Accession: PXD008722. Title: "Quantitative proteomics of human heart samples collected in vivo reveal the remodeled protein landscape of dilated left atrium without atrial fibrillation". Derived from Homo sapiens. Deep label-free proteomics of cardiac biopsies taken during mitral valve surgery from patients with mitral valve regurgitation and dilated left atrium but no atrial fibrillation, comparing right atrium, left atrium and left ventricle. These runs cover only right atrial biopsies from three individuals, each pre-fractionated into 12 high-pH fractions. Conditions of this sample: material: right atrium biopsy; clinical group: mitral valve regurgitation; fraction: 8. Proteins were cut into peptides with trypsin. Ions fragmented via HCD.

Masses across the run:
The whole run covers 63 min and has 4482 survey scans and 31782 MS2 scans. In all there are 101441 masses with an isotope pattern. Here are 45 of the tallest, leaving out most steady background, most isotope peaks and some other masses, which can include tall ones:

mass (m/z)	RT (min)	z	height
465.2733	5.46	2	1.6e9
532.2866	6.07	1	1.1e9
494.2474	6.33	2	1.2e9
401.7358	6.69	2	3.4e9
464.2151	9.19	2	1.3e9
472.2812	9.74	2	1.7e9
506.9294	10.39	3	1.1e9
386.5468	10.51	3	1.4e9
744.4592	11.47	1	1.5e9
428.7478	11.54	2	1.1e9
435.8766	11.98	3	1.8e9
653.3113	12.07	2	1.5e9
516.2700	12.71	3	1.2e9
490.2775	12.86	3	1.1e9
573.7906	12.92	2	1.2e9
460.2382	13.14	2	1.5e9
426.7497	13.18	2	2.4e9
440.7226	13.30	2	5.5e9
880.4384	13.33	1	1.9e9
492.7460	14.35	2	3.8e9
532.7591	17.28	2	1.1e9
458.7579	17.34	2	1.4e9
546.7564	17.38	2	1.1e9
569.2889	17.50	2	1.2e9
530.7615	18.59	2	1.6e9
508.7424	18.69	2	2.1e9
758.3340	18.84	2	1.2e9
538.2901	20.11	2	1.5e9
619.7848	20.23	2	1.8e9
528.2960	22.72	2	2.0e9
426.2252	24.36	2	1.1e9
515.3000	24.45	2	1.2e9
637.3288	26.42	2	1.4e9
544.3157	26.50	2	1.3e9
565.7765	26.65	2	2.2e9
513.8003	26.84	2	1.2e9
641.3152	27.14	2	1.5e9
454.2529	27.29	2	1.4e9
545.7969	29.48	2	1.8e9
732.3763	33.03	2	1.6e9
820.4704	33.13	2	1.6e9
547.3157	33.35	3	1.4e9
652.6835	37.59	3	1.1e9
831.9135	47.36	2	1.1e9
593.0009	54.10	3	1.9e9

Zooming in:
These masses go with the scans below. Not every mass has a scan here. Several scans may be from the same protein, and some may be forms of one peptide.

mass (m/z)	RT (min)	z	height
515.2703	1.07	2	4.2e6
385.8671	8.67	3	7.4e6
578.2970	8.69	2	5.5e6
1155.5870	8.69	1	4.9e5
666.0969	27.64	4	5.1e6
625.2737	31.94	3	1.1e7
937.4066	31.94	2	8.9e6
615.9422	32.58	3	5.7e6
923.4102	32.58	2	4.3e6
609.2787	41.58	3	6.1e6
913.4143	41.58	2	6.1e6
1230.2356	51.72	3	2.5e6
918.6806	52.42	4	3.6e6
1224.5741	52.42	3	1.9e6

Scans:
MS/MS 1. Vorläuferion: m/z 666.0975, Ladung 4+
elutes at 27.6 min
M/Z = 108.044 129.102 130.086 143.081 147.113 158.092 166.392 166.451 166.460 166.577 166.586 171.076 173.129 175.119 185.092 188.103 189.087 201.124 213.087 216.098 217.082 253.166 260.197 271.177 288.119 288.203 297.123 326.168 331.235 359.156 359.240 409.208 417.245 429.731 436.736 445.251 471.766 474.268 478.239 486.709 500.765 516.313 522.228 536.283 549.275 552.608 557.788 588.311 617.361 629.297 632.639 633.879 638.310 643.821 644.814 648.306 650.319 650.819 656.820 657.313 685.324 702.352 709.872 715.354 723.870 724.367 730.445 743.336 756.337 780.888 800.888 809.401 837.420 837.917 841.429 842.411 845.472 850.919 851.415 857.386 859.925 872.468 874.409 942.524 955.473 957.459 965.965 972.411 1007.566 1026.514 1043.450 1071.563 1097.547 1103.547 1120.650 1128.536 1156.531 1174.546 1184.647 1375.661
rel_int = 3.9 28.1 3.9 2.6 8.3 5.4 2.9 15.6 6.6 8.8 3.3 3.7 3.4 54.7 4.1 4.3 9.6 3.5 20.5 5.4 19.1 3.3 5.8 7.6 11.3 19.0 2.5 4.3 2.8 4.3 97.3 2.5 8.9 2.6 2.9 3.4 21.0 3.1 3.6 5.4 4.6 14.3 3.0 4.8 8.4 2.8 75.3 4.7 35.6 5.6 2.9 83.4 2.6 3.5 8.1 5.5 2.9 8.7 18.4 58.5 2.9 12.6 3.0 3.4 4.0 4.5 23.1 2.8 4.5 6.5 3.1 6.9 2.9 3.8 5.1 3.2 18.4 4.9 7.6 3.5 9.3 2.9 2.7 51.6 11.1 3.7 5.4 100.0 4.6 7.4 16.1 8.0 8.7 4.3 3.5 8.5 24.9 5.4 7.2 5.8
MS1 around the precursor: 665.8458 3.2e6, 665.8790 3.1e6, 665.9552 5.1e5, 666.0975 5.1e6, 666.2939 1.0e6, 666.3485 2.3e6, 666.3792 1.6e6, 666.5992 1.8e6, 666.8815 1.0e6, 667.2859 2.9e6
Possible identities:
* NTKPYRKDENSINGTPDITVEIR isolated at M+1	99%
Fragment annotation: {"175.119": "y1", "288.203": "y2", "417.245": "y3", "516.313": "y4", "617.361": "y5", "730.445": "y6", "845.472": "y7", "942.524": "y8", "471.766": "y8++", "216.098": "b2", "723.870": "b12++", "780.888": "b13++", "809.401": "b14++", "859.925": "b15++", "965.965": "b17++", "158.092": "y1-NH3", "271.177": "y2-NH3", "557.788": "b9-H2O++", "715.354": "b12-NH3++", "800.888": "b14-NH3++", "850.919": "b15-H2O++", "851.415": "b15-NH3++", "957.459": "b17-NH3++", "188.103": "a2", "326.168": "internal PDI", "724.367": "b12++ isotope"}

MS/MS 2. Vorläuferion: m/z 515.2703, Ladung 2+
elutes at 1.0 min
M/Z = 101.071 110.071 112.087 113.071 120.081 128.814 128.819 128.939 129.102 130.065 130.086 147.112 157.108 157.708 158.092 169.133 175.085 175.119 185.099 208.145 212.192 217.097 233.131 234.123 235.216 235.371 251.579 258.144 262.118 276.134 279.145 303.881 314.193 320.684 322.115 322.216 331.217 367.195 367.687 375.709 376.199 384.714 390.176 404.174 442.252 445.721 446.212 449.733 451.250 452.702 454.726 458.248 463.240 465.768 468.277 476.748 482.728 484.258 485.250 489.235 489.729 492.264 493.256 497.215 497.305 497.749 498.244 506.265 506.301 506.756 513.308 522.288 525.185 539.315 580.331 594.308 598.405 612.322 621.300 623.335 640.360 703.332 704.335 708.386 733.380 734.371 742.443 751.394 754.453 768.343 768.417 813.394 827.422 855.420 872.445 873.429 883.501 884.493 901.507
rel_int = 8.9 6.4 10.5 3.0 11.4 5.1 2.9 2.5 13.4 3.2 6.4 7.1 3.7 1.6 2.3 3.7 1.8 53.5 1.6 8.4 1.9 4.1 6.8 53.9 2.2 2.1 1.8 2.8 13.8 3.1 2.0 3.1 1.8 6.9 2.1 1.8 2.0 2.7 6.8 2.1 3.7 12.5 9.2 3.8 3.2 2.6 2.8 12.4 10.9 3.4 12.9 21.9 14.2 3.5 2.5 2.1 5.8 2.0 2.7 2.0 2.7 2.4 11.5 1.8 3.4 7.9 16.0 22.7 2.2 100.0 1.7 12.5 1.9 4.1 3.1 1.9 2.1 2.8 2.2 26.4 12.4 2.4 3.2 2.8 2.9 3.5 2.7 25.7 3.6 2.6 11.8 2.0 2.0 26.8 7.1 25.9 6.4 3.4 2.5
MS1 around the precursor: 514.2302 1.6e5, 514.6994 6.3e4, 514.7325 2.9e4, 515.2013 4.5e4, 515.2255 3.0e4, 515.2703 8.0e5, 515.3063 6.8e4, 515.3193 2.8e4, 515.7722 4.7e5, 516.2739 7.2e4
Possible identities:
* NFQTAHRR	99%
Fragment annotation: {"175.119": "y1", "331.217": "y2", "468.277": "y3", "539.315": "y4", "640.360": "y5", "320.684": "y5++", "768.417": "y6", "384.714": "y6++", "458.248": "y7++", "262.118": "b2", "390.176": "b3", "855.420": "b7", "157.108": "y1-H2O", "158.092": "y1-NH3", "314.193": "y2-NH3", "451.250": "y3-NH3", "522.288": "y4-NH3", "623.335": "y5-NH3", "751.394": "y6-NH3", "375.709": "y6-H2O++", "376.199": "y6-NH3++", "449.733": "y7-NH3++", "234.123": "a2", "827.422": "a7", "506.265": "parent-H2O++", "506.756": "parent-NH3++", "276.134": "internal FQ", "101.071": "immonium Q", "110.071": "immonium H", "112.087": "immonium R-NH3", "120.081": "immonium F"}

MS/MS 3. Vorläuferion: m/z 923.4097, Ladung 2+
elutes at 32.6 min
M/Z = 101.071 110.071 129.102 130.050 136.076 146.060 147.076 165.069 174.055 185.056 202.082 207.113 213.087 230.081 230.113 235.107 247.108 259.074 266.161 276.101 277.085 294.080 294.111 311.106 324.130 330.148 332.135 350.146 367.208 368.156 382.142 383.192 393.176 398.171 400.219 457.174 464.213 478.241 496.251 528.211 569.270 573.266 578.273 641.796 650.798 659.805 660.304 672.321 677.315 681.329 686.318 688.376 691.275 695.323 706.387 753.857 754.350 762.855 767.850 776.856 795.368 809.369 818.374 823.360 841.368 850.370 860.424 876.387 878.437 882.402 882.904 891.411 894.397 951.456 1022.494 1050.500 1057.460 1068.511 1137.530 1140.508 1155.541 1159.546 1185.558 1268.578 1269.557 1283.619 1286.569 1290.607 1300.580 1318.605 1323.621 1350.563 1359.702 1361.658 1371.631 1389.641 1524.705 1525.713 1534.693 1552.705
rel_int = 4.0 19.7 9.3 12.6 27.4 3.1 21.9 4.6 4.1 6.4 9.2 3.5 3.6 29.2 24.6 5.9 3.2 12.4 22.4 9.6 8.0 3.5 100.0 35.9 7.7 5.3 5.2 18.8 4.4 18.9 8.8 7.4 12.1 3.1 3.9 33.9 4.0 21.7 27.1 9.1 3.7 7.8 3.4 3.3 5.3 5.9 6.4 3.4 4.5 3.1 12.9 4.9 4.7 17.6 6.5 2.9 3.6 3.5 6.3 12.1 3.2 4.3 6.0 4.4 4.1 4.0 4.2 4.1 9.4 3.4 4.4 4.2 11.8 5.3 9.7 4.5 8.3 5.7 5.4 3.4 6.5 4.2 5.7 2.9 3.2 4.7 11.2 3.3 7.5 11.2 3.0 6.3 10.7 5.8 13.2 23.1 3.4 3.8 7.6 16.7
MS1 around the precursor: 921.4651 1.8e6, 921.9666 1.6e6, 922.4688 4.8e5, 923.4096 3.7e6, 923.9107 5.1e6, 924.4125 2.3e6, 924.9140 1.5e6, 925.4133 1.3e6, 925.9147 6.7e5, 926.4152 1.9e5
Possible identities:
* ETHKPLGDW(kyn)SYAYM(ox)Q	90%
Fragment annotation: {"147.076": "y1", "294.111": "y2", "457.174": "y3", "528.211": "y4", "691.275": "y5", "1350.563": "y11", "368.156": "b3", "496.251": "b4", "706.387": "b6", "878.437": "b8", "1068.511": "b9", "1155.541": "b10", "578.273": "b10++", "1318.605": "b11", "659.805": "b11++", "1389.641": "b12", "695.323": "b12++", "1552.705": "b13", "776.856": "b13++", "850.370": "b14++", "130.050": "y1-NH3", "230.113": "y2-CH4SO", "276.101": "y2-H2O", "277.085": "y2-NH3", "393.176": "y3-CH4SO", "464.213": "y4-CH4SO", "1286.569": "y11-CH4SO", "213.087": "b2-H2O", "350.146": "b3-H2O", "478.241": "b4-H2O", "688.376": "b6-H2O", "860.424": "b8-H2O", "1050.500": "b9-H2O", "1137.530": "b10-H2O", "569.270": "b10-H2O++", "650.798": "b11-H2O++", "1371.631": "b12-H2O", "686.318": "b12-H2O++", "1534.693": "b13-H2O", "767.850": "b13-H2O++", "841.368": "b14-H2O++", "1290.607": "a11", "1524.705": "a13", "891.411": "parent-CH4SO++", "207.113": "internal YA-CO", "235.107": "internal YA", "266.161": "internal HK", "311.106": "internal YM(ox)", "367.208": "internal THK", "382.142": "internal AYM(ox)", "383.192": "internal PLGD", "398.171": "internal YAY", "573.266": "internal PLGDW(kyn)", "101.071": "immonium Q", "110.071": "immonium H", "136.076": "immonium Y", "660.304": "b11++ isotope", "1525.713": "a13 isotope"}

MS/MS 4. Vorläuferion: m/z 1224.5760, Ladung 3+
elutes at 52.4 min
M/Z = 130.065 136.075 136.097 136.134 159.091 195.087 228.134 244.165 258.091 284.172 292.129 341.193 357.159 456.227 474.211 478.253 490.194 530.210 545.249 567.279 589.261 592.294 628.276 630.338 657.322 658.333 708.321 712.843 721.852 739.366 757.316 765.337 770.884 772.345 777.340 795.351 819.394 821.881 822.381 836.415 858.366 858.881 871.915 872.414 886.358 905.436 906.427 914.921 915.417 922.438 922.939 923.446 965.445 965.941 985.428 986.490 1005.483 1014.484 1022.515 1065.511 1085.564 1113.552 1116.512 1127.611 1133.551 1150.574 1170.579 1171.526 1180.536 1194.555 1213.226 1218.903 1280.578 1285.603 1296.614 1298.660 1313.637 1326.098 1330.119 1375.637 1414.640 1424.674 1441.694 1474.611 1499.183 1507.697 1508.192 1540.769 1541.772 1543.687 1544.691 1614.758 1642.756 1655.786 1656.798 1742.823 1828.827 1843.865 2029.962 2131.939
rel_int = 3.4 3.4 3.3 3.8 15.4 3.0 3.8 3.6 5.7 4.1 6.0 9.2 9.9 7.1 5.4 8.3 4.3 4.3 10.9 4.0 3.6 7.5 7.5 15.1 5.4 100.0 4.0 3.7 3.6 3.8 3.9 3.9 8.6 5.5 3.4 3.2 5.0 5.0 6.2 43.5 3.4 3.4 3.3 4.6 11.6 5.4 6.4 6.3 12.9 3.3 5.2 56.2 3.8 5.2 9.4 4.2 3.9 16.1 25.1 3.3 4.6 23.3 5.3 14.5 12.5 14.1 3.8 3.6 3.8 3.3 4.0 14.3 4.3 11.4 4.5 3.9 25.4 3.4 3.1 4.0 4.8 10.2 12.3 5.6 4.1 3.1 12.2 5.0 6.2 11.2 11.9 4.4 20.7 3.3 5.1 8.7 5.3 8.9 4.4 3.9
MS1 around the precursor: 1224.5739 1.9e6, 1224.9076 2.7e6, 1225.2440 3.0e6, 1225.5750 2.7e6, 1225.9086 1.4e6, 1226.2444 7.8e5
Possible identities:
* GRMEAIPC(cam)VVGDEEVWTSDVQYQVSPFNHGHK	99%
Fragment annotation: {"284.172": "y2", "341.193": "y3", "478.253": "y4", "592.294": "y5", "739.366": "y6", "836.415": "y7", "923.446": "y8", "1022.515": "y9", "1150.574": "y10", "1313.637": "y11", "657.322": "y11++", "1441.694": "y12", "1540.769": "y13", "770.884": "y13++", "1655.786": "y14", "1742.823": "y15", "871.915": "y15++", "1843.865": "y16", "922.438": "y16++", "2029.962": "y17", "1507.697": "y26++", "474.211": "b4", "545.249": "b5", "658.333": "b6", "915.417": "b8", "1014.484": "b9", "1113.552": "b10", "1170.579": "b11", "1285.603": "b12", "1414.640": "b13", "1543.687": "b14", "772.345": "b14++", "1642.756": "b15", "821.881": "b15++", "1828.827": "b16", "914.921": "b16++", "965.445": "b17++", "2131.939": "b19", "819.394": "y7-NH3", "905.436": "y8-H2O", "906.427": "y8-NH3", "1005.483": "y9-NH3", "1133.551": "y10-NH3", "567.279": "y10-NH3++", "1296.614": "y11-NH3", "1424.674": "y12-NH3", "712.843": "y12-NH3++", "1499.183": "y26-NH3++", "1171.526": "b21-NH3++", "630.338": "a6", "986.490": "a9", "1085.564": "a10", "1614.758": "a15", "1218.903": "parent-NH3+++", "195.087": "internal HG", "228.134": "internal VQ", "258.091": "internal PC(cam)", "292.129": "internal QY", "357.159": "internal PC(cam)V", "456.227": "internal PC(cam)VV", "490.194": "internal WTSD", "628.276": "internal PC(cam)VVGD", "136.075": "immonium Y", "159.091": "immonium W", "822.381": "b15++ isotope", "872.414": "y15++ isotope", "922.939": "y16++ isotope", "965.941": "b17++ isotope", "1541.772": "y13 isotope", "1544.691": "b14 isotope", "1656.798": "y14 isotope"}

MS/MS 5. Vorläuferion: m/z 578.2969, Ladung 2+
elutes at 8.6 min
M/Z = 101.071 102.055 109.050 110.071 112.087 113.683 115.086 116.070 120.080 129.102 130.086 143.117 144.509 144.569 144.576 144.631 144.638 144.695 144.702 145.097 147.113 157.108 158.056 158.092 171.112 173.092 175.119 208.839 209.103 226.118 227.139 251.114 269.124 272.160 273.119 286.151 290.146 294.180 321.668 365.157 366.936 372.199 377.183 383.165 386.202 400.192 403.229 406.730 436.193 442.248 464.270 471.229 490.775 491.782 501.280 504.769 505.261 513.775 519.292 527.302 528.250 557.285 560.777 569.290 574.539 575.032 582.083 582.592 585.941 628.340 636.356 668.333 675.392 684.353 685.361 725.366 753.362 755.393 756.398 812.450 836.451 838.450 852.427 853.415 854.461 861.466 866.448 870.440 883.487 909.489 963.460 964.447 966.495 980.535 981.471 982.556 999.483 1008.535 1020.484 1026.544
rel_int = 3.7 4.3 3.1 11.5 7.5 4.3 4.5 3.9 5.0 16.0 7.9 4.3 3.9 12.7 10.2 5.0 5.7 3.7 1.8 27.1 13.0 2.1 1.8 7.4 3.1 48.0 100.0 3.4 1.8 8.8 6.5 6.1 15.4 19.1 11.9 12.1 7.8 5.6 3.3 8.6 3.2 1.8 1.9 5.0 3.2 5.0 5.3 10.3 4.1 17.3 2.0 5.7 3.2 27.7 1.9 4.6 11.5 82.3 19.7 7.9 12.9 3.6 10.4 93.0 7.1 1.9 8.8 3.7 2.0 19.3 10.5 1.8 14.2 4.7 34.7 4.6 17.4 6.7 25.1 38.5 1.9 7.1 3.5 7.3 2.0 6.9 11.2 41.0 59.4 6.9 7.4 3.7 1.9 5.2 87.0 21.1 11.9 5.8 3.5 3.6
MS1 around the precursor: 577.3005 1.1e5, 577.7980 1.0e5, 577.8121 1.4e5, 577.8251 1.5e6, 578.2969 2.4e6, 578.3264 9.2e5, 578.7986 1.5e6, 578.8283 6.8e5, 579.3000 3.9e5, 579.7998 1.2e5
Possible identities:
* ERNAGPQIDR	99%
Fragment annotation: {"175.119": "y1", "290.146": "y2", "403.229": "y3", "628.340": "y5", "685.361": "y6", "756.398": "y7", "870.440": "y8", "1026.544": "y9", "513.775": "y9++", "286.151": "b2", "400.192": "b3", "471.229": "b4", "528.250": "b5", "753.362": "b7", "377.183": "b7++", "866.448": "b8", "981.471": "b9", "157.108": "y1-H2O", "158.092": "y1-NH3", "273.119": "y2-NH3", "386.202": "y3-NH3", "668.333": "y6-NH3", "852.427": "y8-H2O", "853.415": "y8-NH3", "1008.535": "y9-H2O", "504.769": "y9-H2O++", "505.261": "y9-NH3++", "269.124": "b2-NH3", "383.165": "b3-NH3", "963.460": "b9-H2O", "964.447": "b9-NH3", "102.055": "a1", "372.199": "a3", "725.366": "a7", "838.450": "a8", "569.290": "parent-H2O++", "226.118": "internal PQ", "101.071": "immonium Q", "112.087": "immonium R-NH3"}

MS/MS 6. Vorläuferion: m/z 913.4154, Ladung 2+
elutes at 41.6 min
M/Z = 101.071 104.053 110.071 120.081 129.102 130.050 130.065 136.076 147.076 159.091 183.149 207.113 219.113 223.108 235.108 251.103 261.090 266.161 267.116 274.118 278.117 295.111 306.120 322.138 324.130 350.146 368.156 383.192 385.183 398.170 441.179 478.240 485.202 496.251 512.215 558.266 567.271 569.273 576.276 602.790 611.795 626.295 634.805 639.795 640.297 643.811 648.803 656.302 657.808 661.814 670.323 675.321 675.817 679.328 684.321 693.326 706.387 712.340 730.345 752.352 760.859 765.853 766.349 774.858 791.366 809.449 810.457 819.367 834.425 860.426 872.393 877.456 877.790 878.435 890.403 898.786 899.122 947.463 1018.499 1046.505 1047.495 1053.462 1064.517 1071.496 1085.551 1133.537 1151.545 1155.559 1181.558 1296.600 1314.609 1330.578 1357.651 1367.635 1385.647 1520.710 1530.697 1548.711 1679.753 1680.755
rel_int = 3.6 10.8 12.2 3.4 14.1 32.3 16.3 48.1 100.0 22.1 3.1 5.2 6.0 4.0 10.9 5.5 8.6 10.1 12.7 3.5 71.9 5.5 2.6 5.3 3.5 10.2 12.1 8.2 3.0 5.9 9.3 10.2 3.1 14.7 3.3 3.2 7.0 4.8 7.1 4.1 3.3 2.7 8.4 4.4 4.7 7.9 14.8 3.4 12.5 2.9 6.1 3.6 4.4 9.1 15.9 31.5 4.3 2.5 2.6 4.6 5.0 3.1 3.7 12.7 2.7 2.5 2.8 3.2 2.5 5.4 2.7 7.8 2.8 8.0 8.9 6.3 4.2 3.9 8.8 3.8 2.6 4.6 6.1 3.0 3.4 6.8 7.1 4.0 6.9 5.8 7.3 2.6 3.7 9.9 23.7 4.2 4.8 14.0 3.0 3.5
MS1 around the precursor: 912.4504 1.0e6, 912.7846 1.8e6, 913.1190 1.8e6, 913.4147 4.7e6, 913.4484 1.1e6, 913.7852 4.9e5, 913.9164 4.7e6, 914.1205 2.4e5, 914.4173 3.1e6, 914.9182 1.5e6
Relative to scan 3, the neutral mass is about 19.99 Da lighter. Shared peaks include scan 3's b3, b4, b6, b8 and y1. Shifted by that mass: that scan's y11 to 1330.578.
Possible identities:
* ETHKPLGDWSYAYMQ	99%
Fragment annotation: {"147.076": "y1", "278.117": "y2", "441.179": "y3", "512.215": "y4", "1330.578": "y11", "368.156": "b3", "496.251": "b4", "706.387": "b6", "878.435": "b8", "1064.517": "b9", "1151.545": "b10", "576.276": "b10++", "1314.609": "b11", "657.808": "b11++", "1385.647": "b12", "693.326": "b12++", "1548.711": "b13", "774.858": "b13++", "1679.753": "b14", "130.050": "y1-NH3", "261.090": "y2-NH3", "350.146": "b3-H2O", "478.240": "b4-H2O", "860.426": "b8-H2O", "1046.505": "b9-H2O", "1047.495": "b9-NH3", "1133.537": "b10-H2O", "567.271": "b10-H2O++", "1296.600": "b11-H2O", "648.803": "b11-H2O++", "1367.635": "b12-H2O", "684.321": "b12-H2O++", "1530.697": "b13-H2O", "765.853": "b13-H2O++", "766.349": "b13-NH3++", "1357.651": "a12", "1520.710": "a13", "207.113": "internal YA-CO", "223.108": "internal SY-CO", "235.108": "internal YA", "251.103": "internal SY", "266.161": "internal HK", "267.116": "internal YM-CO", "274.118": "internal WS", "295.111": "internal YM", "322.138": "internal SYA", "383.192": "internal PLGD", "398.170": "internal YAY", "485.202": "internal SYAY", "569.273": "internal PLGDW", "656.302": "internal PLGDWS", "101.071": "immonium Q", "104.053": "immonium M", "110.071": "immonium H", "136.076": "immonium Y", "159.091": "immonium W", "1680.755": "b14 isotope"}

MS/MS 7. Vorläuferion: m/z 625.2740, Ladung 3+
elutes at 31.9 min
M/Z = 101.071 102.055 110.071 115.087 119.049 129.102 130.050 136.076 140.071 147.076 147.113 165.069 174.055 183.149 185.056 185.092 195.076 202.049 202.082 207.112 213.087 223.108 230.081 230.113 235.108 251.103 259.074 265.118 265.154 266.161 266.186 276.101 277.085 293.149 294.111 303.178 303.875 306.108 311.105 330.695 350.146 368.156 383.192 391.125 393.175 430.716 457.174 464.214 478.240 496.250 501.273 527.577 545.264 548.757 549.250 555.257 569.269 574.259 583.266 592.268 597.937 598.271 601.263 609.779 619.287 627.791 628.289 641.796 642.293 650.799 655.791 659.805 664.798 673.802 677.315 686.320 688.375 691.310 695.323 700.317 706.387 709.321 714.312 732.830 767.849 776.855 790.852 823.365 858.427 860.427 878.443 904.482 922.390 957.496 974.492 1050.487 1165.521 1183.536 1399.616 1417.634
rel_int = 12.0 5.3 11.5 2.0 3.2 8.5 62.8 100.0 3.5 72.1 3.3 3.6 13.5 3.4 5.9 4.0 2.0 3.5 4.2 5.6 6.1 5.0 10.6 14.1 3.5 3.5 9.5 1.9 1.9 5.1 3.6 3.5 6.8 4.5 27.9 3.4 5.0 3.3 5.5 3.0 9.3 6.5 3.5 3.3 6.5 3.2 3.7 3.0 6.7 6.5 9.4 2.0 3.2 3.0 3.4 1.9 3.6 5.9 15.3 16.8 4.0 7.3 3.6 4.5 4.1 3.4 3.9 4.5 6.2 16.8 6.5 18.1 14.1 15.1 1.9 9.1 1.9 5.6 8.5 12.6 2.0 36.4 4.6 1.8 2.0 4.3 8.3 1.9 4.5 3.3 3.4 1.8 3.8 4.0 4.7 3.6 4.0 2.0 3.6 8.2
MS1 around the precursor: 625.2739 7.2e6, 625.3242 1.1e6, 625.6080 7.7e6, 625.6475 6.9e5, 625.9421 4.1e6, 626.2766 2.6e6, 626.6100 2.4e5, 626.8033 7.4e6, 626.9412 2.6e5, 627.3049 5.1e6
Compared with scan 3, this peptide measures about 28.00 Da heavier. Recurring here: that scan's b3, b4, b6, b8, y1, y2 and y3. Moved by the same mass, divided by the ion's charge: scan 3's b10 to 1183.536, b10++ to 592.268, b11++ to 673.802, b12 to 1417.634, b12++ to 709.321.
Possible identities:
* ETHKPLGDW(diox)SYAYM(ox)Q	90%
Fragment annotation: {"147.076": "y1", "294.111": "y2", "457.174": "y3", "368.156": "b3", "496.250": "b4", "706.387": "b6", "878.443": "b8", "548.757": "b9++", "1183.536": "b10", "592.268": "b10++", "673.802": "b11++", "1417.634": "b12", "709.321": "b12++", "790.852": "b13++", "130.050": "y1-NH3", "230.113": "y2-CH4SO", "276.101": "y2-H2O", "277.085": "y2-NH3", "393.175": "y3-CH4SO", "464.214": "y4-CH4SO", "714.312": "y6-CH4SO", "213.087": "b2-H2O", "350.146": "b3-H2O", "478.240": "b4-H2O", "688.375": "b6-H2O", "860.427": "b8-H2O", "430.716": "b8-H2O++", "1165.521": "b10-H2O", "583.266": "b10-H2O++", "664.798": "b11-H2O++", "1399.616": "b12-H2O", "700.317": "b12-H2O++", "102.055": "a1", "207.112": "internal YA-CO", "223.108": "internal SY-CO", "235.108": "internal YA", "251.103": "internal SY", "266.161": "internal HK", "306.108": "internal W(diox)S", "311.105": "internal YM(ox)", "383.192": "internal PLGD", "391.125": "internal GDW(diox)", "601.263": "internal PLGDW(diox)", "101.071": "immonium Q", "110.071": "immonium H", "136.076": "immonium Y"}

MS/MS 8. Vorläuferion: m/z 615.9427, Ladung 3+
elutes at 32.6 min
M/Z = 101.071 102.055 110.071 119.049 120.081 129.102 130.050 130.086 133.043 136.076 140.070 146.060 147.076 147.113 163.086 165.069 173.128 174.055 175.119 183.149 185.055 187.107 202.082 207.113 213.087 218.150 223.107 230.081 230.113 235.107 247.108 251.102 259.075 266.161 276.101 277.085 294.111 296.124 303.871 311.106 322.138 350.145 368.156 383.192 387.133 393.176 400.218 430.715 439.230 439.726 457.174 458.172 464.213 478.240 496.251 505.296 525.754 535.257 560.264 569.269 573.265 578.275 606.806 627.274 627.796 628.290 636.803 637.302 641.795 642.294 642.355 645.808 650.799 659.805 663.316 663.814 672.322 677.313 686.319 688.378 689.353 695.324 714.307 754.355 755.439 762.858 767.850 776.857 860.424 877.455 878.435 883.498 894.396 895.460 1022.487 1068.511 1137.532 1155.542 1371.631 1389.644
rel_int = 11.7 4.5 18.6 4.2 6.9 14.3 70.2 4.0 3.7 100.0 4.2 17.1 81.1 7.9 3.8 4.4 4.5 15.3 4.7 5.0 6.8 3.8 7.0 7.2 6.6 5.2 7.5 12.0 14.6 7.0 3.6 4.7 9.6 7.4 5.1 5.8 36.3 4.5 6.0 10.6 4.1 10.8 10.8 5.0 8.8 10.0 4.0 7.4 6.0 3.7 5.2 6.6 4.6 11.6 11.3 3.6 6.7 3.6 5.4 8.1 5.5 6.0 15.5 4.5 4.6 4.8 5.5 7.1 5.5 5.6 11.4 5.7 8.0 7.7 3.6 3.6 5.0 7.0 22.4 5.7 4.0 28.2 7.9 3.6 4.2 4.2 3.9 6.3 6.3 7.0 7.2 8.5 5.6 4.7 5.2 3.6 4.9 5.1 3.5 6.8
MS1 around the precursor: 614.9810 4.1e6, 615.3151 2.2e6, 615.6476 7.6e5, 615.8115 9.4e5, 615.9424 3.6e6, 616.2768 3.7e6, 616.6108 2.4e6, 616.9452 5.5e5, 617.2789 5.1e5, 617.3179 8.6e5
Same neutral mass as scan 3, at another charge and at about the same time. The peaks in common include scan 3's b10++, b11++, b12, b12++, b13++, y1, y2 and y3.
Possible identities:
* ETHKPLGDW(kyn)SYAYM(ox)Q	90%
Fragment annotation: {"147.076": "y1", "294.111": "y2", "457.174": "y3", "368.156": "b3", "496.251": "b4", "878.435": "b8", "439.726": "b8++", "1068.511": "b9", "1155.542": "b10", "578.275": "b10++", "659.805": "b11++", "1389.644": "b12", "695.324": "b12++", "776.857": "b13++", "130.050": "y1-NH3", "230.113": "y2-CH4SO", "276.101": "y2-H2O", "277.085": "y2-NH3", "393.176": "y3-CH4SO", "464.213": "y4-CH4SO", "627.274": "y5-CH4SO", "714.307": "y6-CH4SO", "213.087": "b2-H2O", "350.145": "b3-H2O", "478.240": "b4-H2O", "688.378": "b6-H2O", "860.424": "b8-H2O", "430.715": "b8-H2O++", "525.754": "b9-H2O++", "1137.532": "b10-H2O", "569.269": "b10-H2O++", "650.799": "b11-H2O++", "1371.631": "b12-H2O", "686.319": "b12-H2O++", "767.850": "b13-H2O++", "102.055": "a1", "207.113": "internal YA-CO", "223.107": "internal SY-CO", "235.107": "internal YA", "251.102": "internal SY", "266.161": "internal HK", "311.106": "internal YM(ox)", "322.138": "internal SYA", "383.192": "internal PLGD", "573.265": "internal PLGDW(kyn)", "101.071": "immonium Q", "110.071": "immonium H", "136.076": "immonium Y"}

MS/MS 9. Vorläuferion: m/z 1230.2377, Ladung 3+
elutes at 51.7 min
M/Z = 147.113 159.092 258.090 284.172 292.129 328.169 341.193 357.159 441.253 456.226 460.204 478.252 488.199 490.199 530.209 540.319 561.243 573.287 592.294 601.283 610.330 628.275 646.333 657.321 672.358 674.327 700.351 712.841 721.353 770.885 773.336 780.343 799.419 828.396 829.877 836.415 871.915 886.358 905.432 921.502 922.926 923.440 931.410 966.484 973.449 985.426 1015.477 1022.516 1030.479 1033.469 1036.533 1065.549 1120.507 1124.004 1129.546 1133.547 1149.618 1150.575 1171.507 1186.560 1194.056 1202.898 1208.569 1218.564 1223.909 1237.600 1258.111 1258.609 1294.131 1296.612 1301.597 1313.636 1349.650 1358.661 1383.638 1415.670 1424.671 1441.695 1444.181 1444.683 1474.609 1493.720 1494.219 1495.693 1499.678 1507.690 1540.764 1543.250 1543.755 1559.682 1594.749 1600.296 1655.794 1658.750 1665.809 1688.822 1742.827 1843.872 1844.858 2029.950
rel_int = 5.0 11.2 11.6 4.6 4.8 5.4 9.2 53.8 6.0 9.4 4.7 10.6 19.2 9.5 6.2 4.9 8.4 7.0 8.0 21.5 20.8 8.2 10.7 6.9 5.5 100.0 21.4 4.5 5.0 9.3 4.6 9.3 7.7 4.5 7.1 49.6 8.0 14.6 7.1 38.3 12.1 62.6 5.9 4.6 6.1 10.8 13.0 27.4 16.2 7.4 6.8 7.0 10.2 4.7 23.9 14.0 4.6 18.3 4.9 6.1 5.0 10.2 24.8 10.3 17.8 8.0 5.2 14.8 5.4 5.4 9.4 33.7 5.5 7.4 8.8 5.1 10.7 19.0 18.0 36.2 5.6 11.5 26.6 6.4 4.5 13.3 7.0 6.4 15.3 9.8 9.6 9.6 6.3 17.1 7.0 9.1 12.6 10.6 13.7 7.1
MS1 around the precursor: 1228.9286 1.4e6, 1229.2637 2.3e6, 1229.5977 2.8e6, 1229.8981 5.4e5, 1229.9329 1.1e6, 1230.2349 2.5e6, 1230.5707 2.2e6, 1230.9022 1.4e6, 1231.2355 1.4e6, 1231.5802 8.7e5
Possible identities:
* GRM(ox)EAIPC(cam)VVGDEEVWTSDVQYQVSPFNHGHK isolated at M+1	99%
Fragment annotation: {"147.113": "y1", "284.172": "y2", "341.193": "y3", "478.252": "y4", "592.294": "y5", "836.415": "y7", "923.440": "y8", "1022.516": "y9", "1150.575": "y10", "1313.636": "y11", "657.321": "y11++", "1441.695": "y12", "721.353": "y12++", "1540.764": "y13", "770.885": "y13++", "1655.794": "y14", "828.396": "y14++", "1742.827": "y15", "871.915": "y15++", "1843.872": "y16", "2029.950": "y17", "1015.477": "y17++", "1194.056": "y20++", "1507.690": "y26++", "561.243": "b5", "674.327": "b6", "931.410": "b8", "1030.479": "b9", "1129.546": "b10", "1186.560": "b11", "1301.597": "b12", "1559.682": "b14", "780.343": "b14++", "1658.750": "b15", "829.877": "b15++", "922.926": "b16++", "973.449": "b17++", "1124.004": "b20++", "905.432": "y8-H2O", "1133.547": "y10-NH3", "1296.612": "y11-NH3", "1424.671": "y12-NH3", "712.841": "y12-NH3++", "610.330": "b6-CH4SO", "966.484": "b9-CH4SO", "1065.549": "b10-CH4SO", "1237.600": "b12-CH4SO", "1594.749": "b15-CH4SO", "646.333": "a6", "1208.569": "parent-CH4SO+++", "1223.909": "parent-H2O+++", "258.090": "internal PC(cam)", "292.129": "internal QY", "357.159": "internal PC(cam)V", "456.226": "internal PC(cam)VV", "628.275": "internal PC(cam)VVGD", "159.092": "immonium W"}

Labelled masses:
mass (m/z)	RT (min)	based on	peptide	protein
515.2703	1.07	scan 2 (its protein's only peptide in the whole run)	NFQTAHRR	PSIP1 (rests on one peptide)
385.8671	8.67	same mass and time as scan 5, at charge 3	ERNAGPQIDR	AGL
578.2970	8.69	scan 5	ERNAGPQIDR	AGL
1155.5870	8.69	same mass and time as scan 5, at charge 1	ERNAGPQIDR	AGL
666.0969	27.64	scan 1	NTKPYRKDENSINGTPDITVEIR isolated at M+1	AGL
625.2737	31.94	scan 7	ETHKPLGDW(diox)SYAYM(ox)Q	ALDH4A1
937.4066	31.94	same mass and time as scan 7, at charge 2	ETHKPLGDW(diox)SYAYM(ox)Q	ALDH4A1
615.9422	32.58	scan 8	ETHKPLGDW(kyn)SYAYM(ox)Q	ALDH4A1
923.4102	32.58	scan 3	ETHKPLGDW(kyn)SYAYM(ox)Q	ALDH4A1
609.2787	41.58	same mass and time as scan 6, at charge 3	ETHKPLGDWSYAYMQ	ALDH4A1
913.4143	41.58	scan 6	ETHKPLGDWSYAYMQ	ALDH4A1
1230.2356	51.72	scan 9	GRM(ox)EAIPC(cam)VVGDEEVWTSDVQYQVSPFNHGHK isolated at M+1	ALDH4A1
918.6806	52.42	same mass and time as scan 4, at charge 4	GRMEAIPC(cam)VVGDEEVWTSDVQYQVSPFNHGHK	ALDH4A1
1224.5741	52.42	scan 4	GRMEAIPC(cam)VVGDEEVWTSDVQYQVSPFNHGHK	ALDH4A1

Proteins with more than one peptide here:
- Scans 1 and 5: 2 peptides of Glycogen debranching enzyme (AGL, P35573). These scans cover residues 785-807 and 1219-1228 of its 1532 residues.
- Scans 3, 4, 6, 7, 8 and 9: 2 peptides of Delta-1-pyrroline-5-carboxylate dehydrogenase, mitochondrial (ALDH4A1, P30038). These scans cover residues 59-90 and 549-563 of its 563 residues.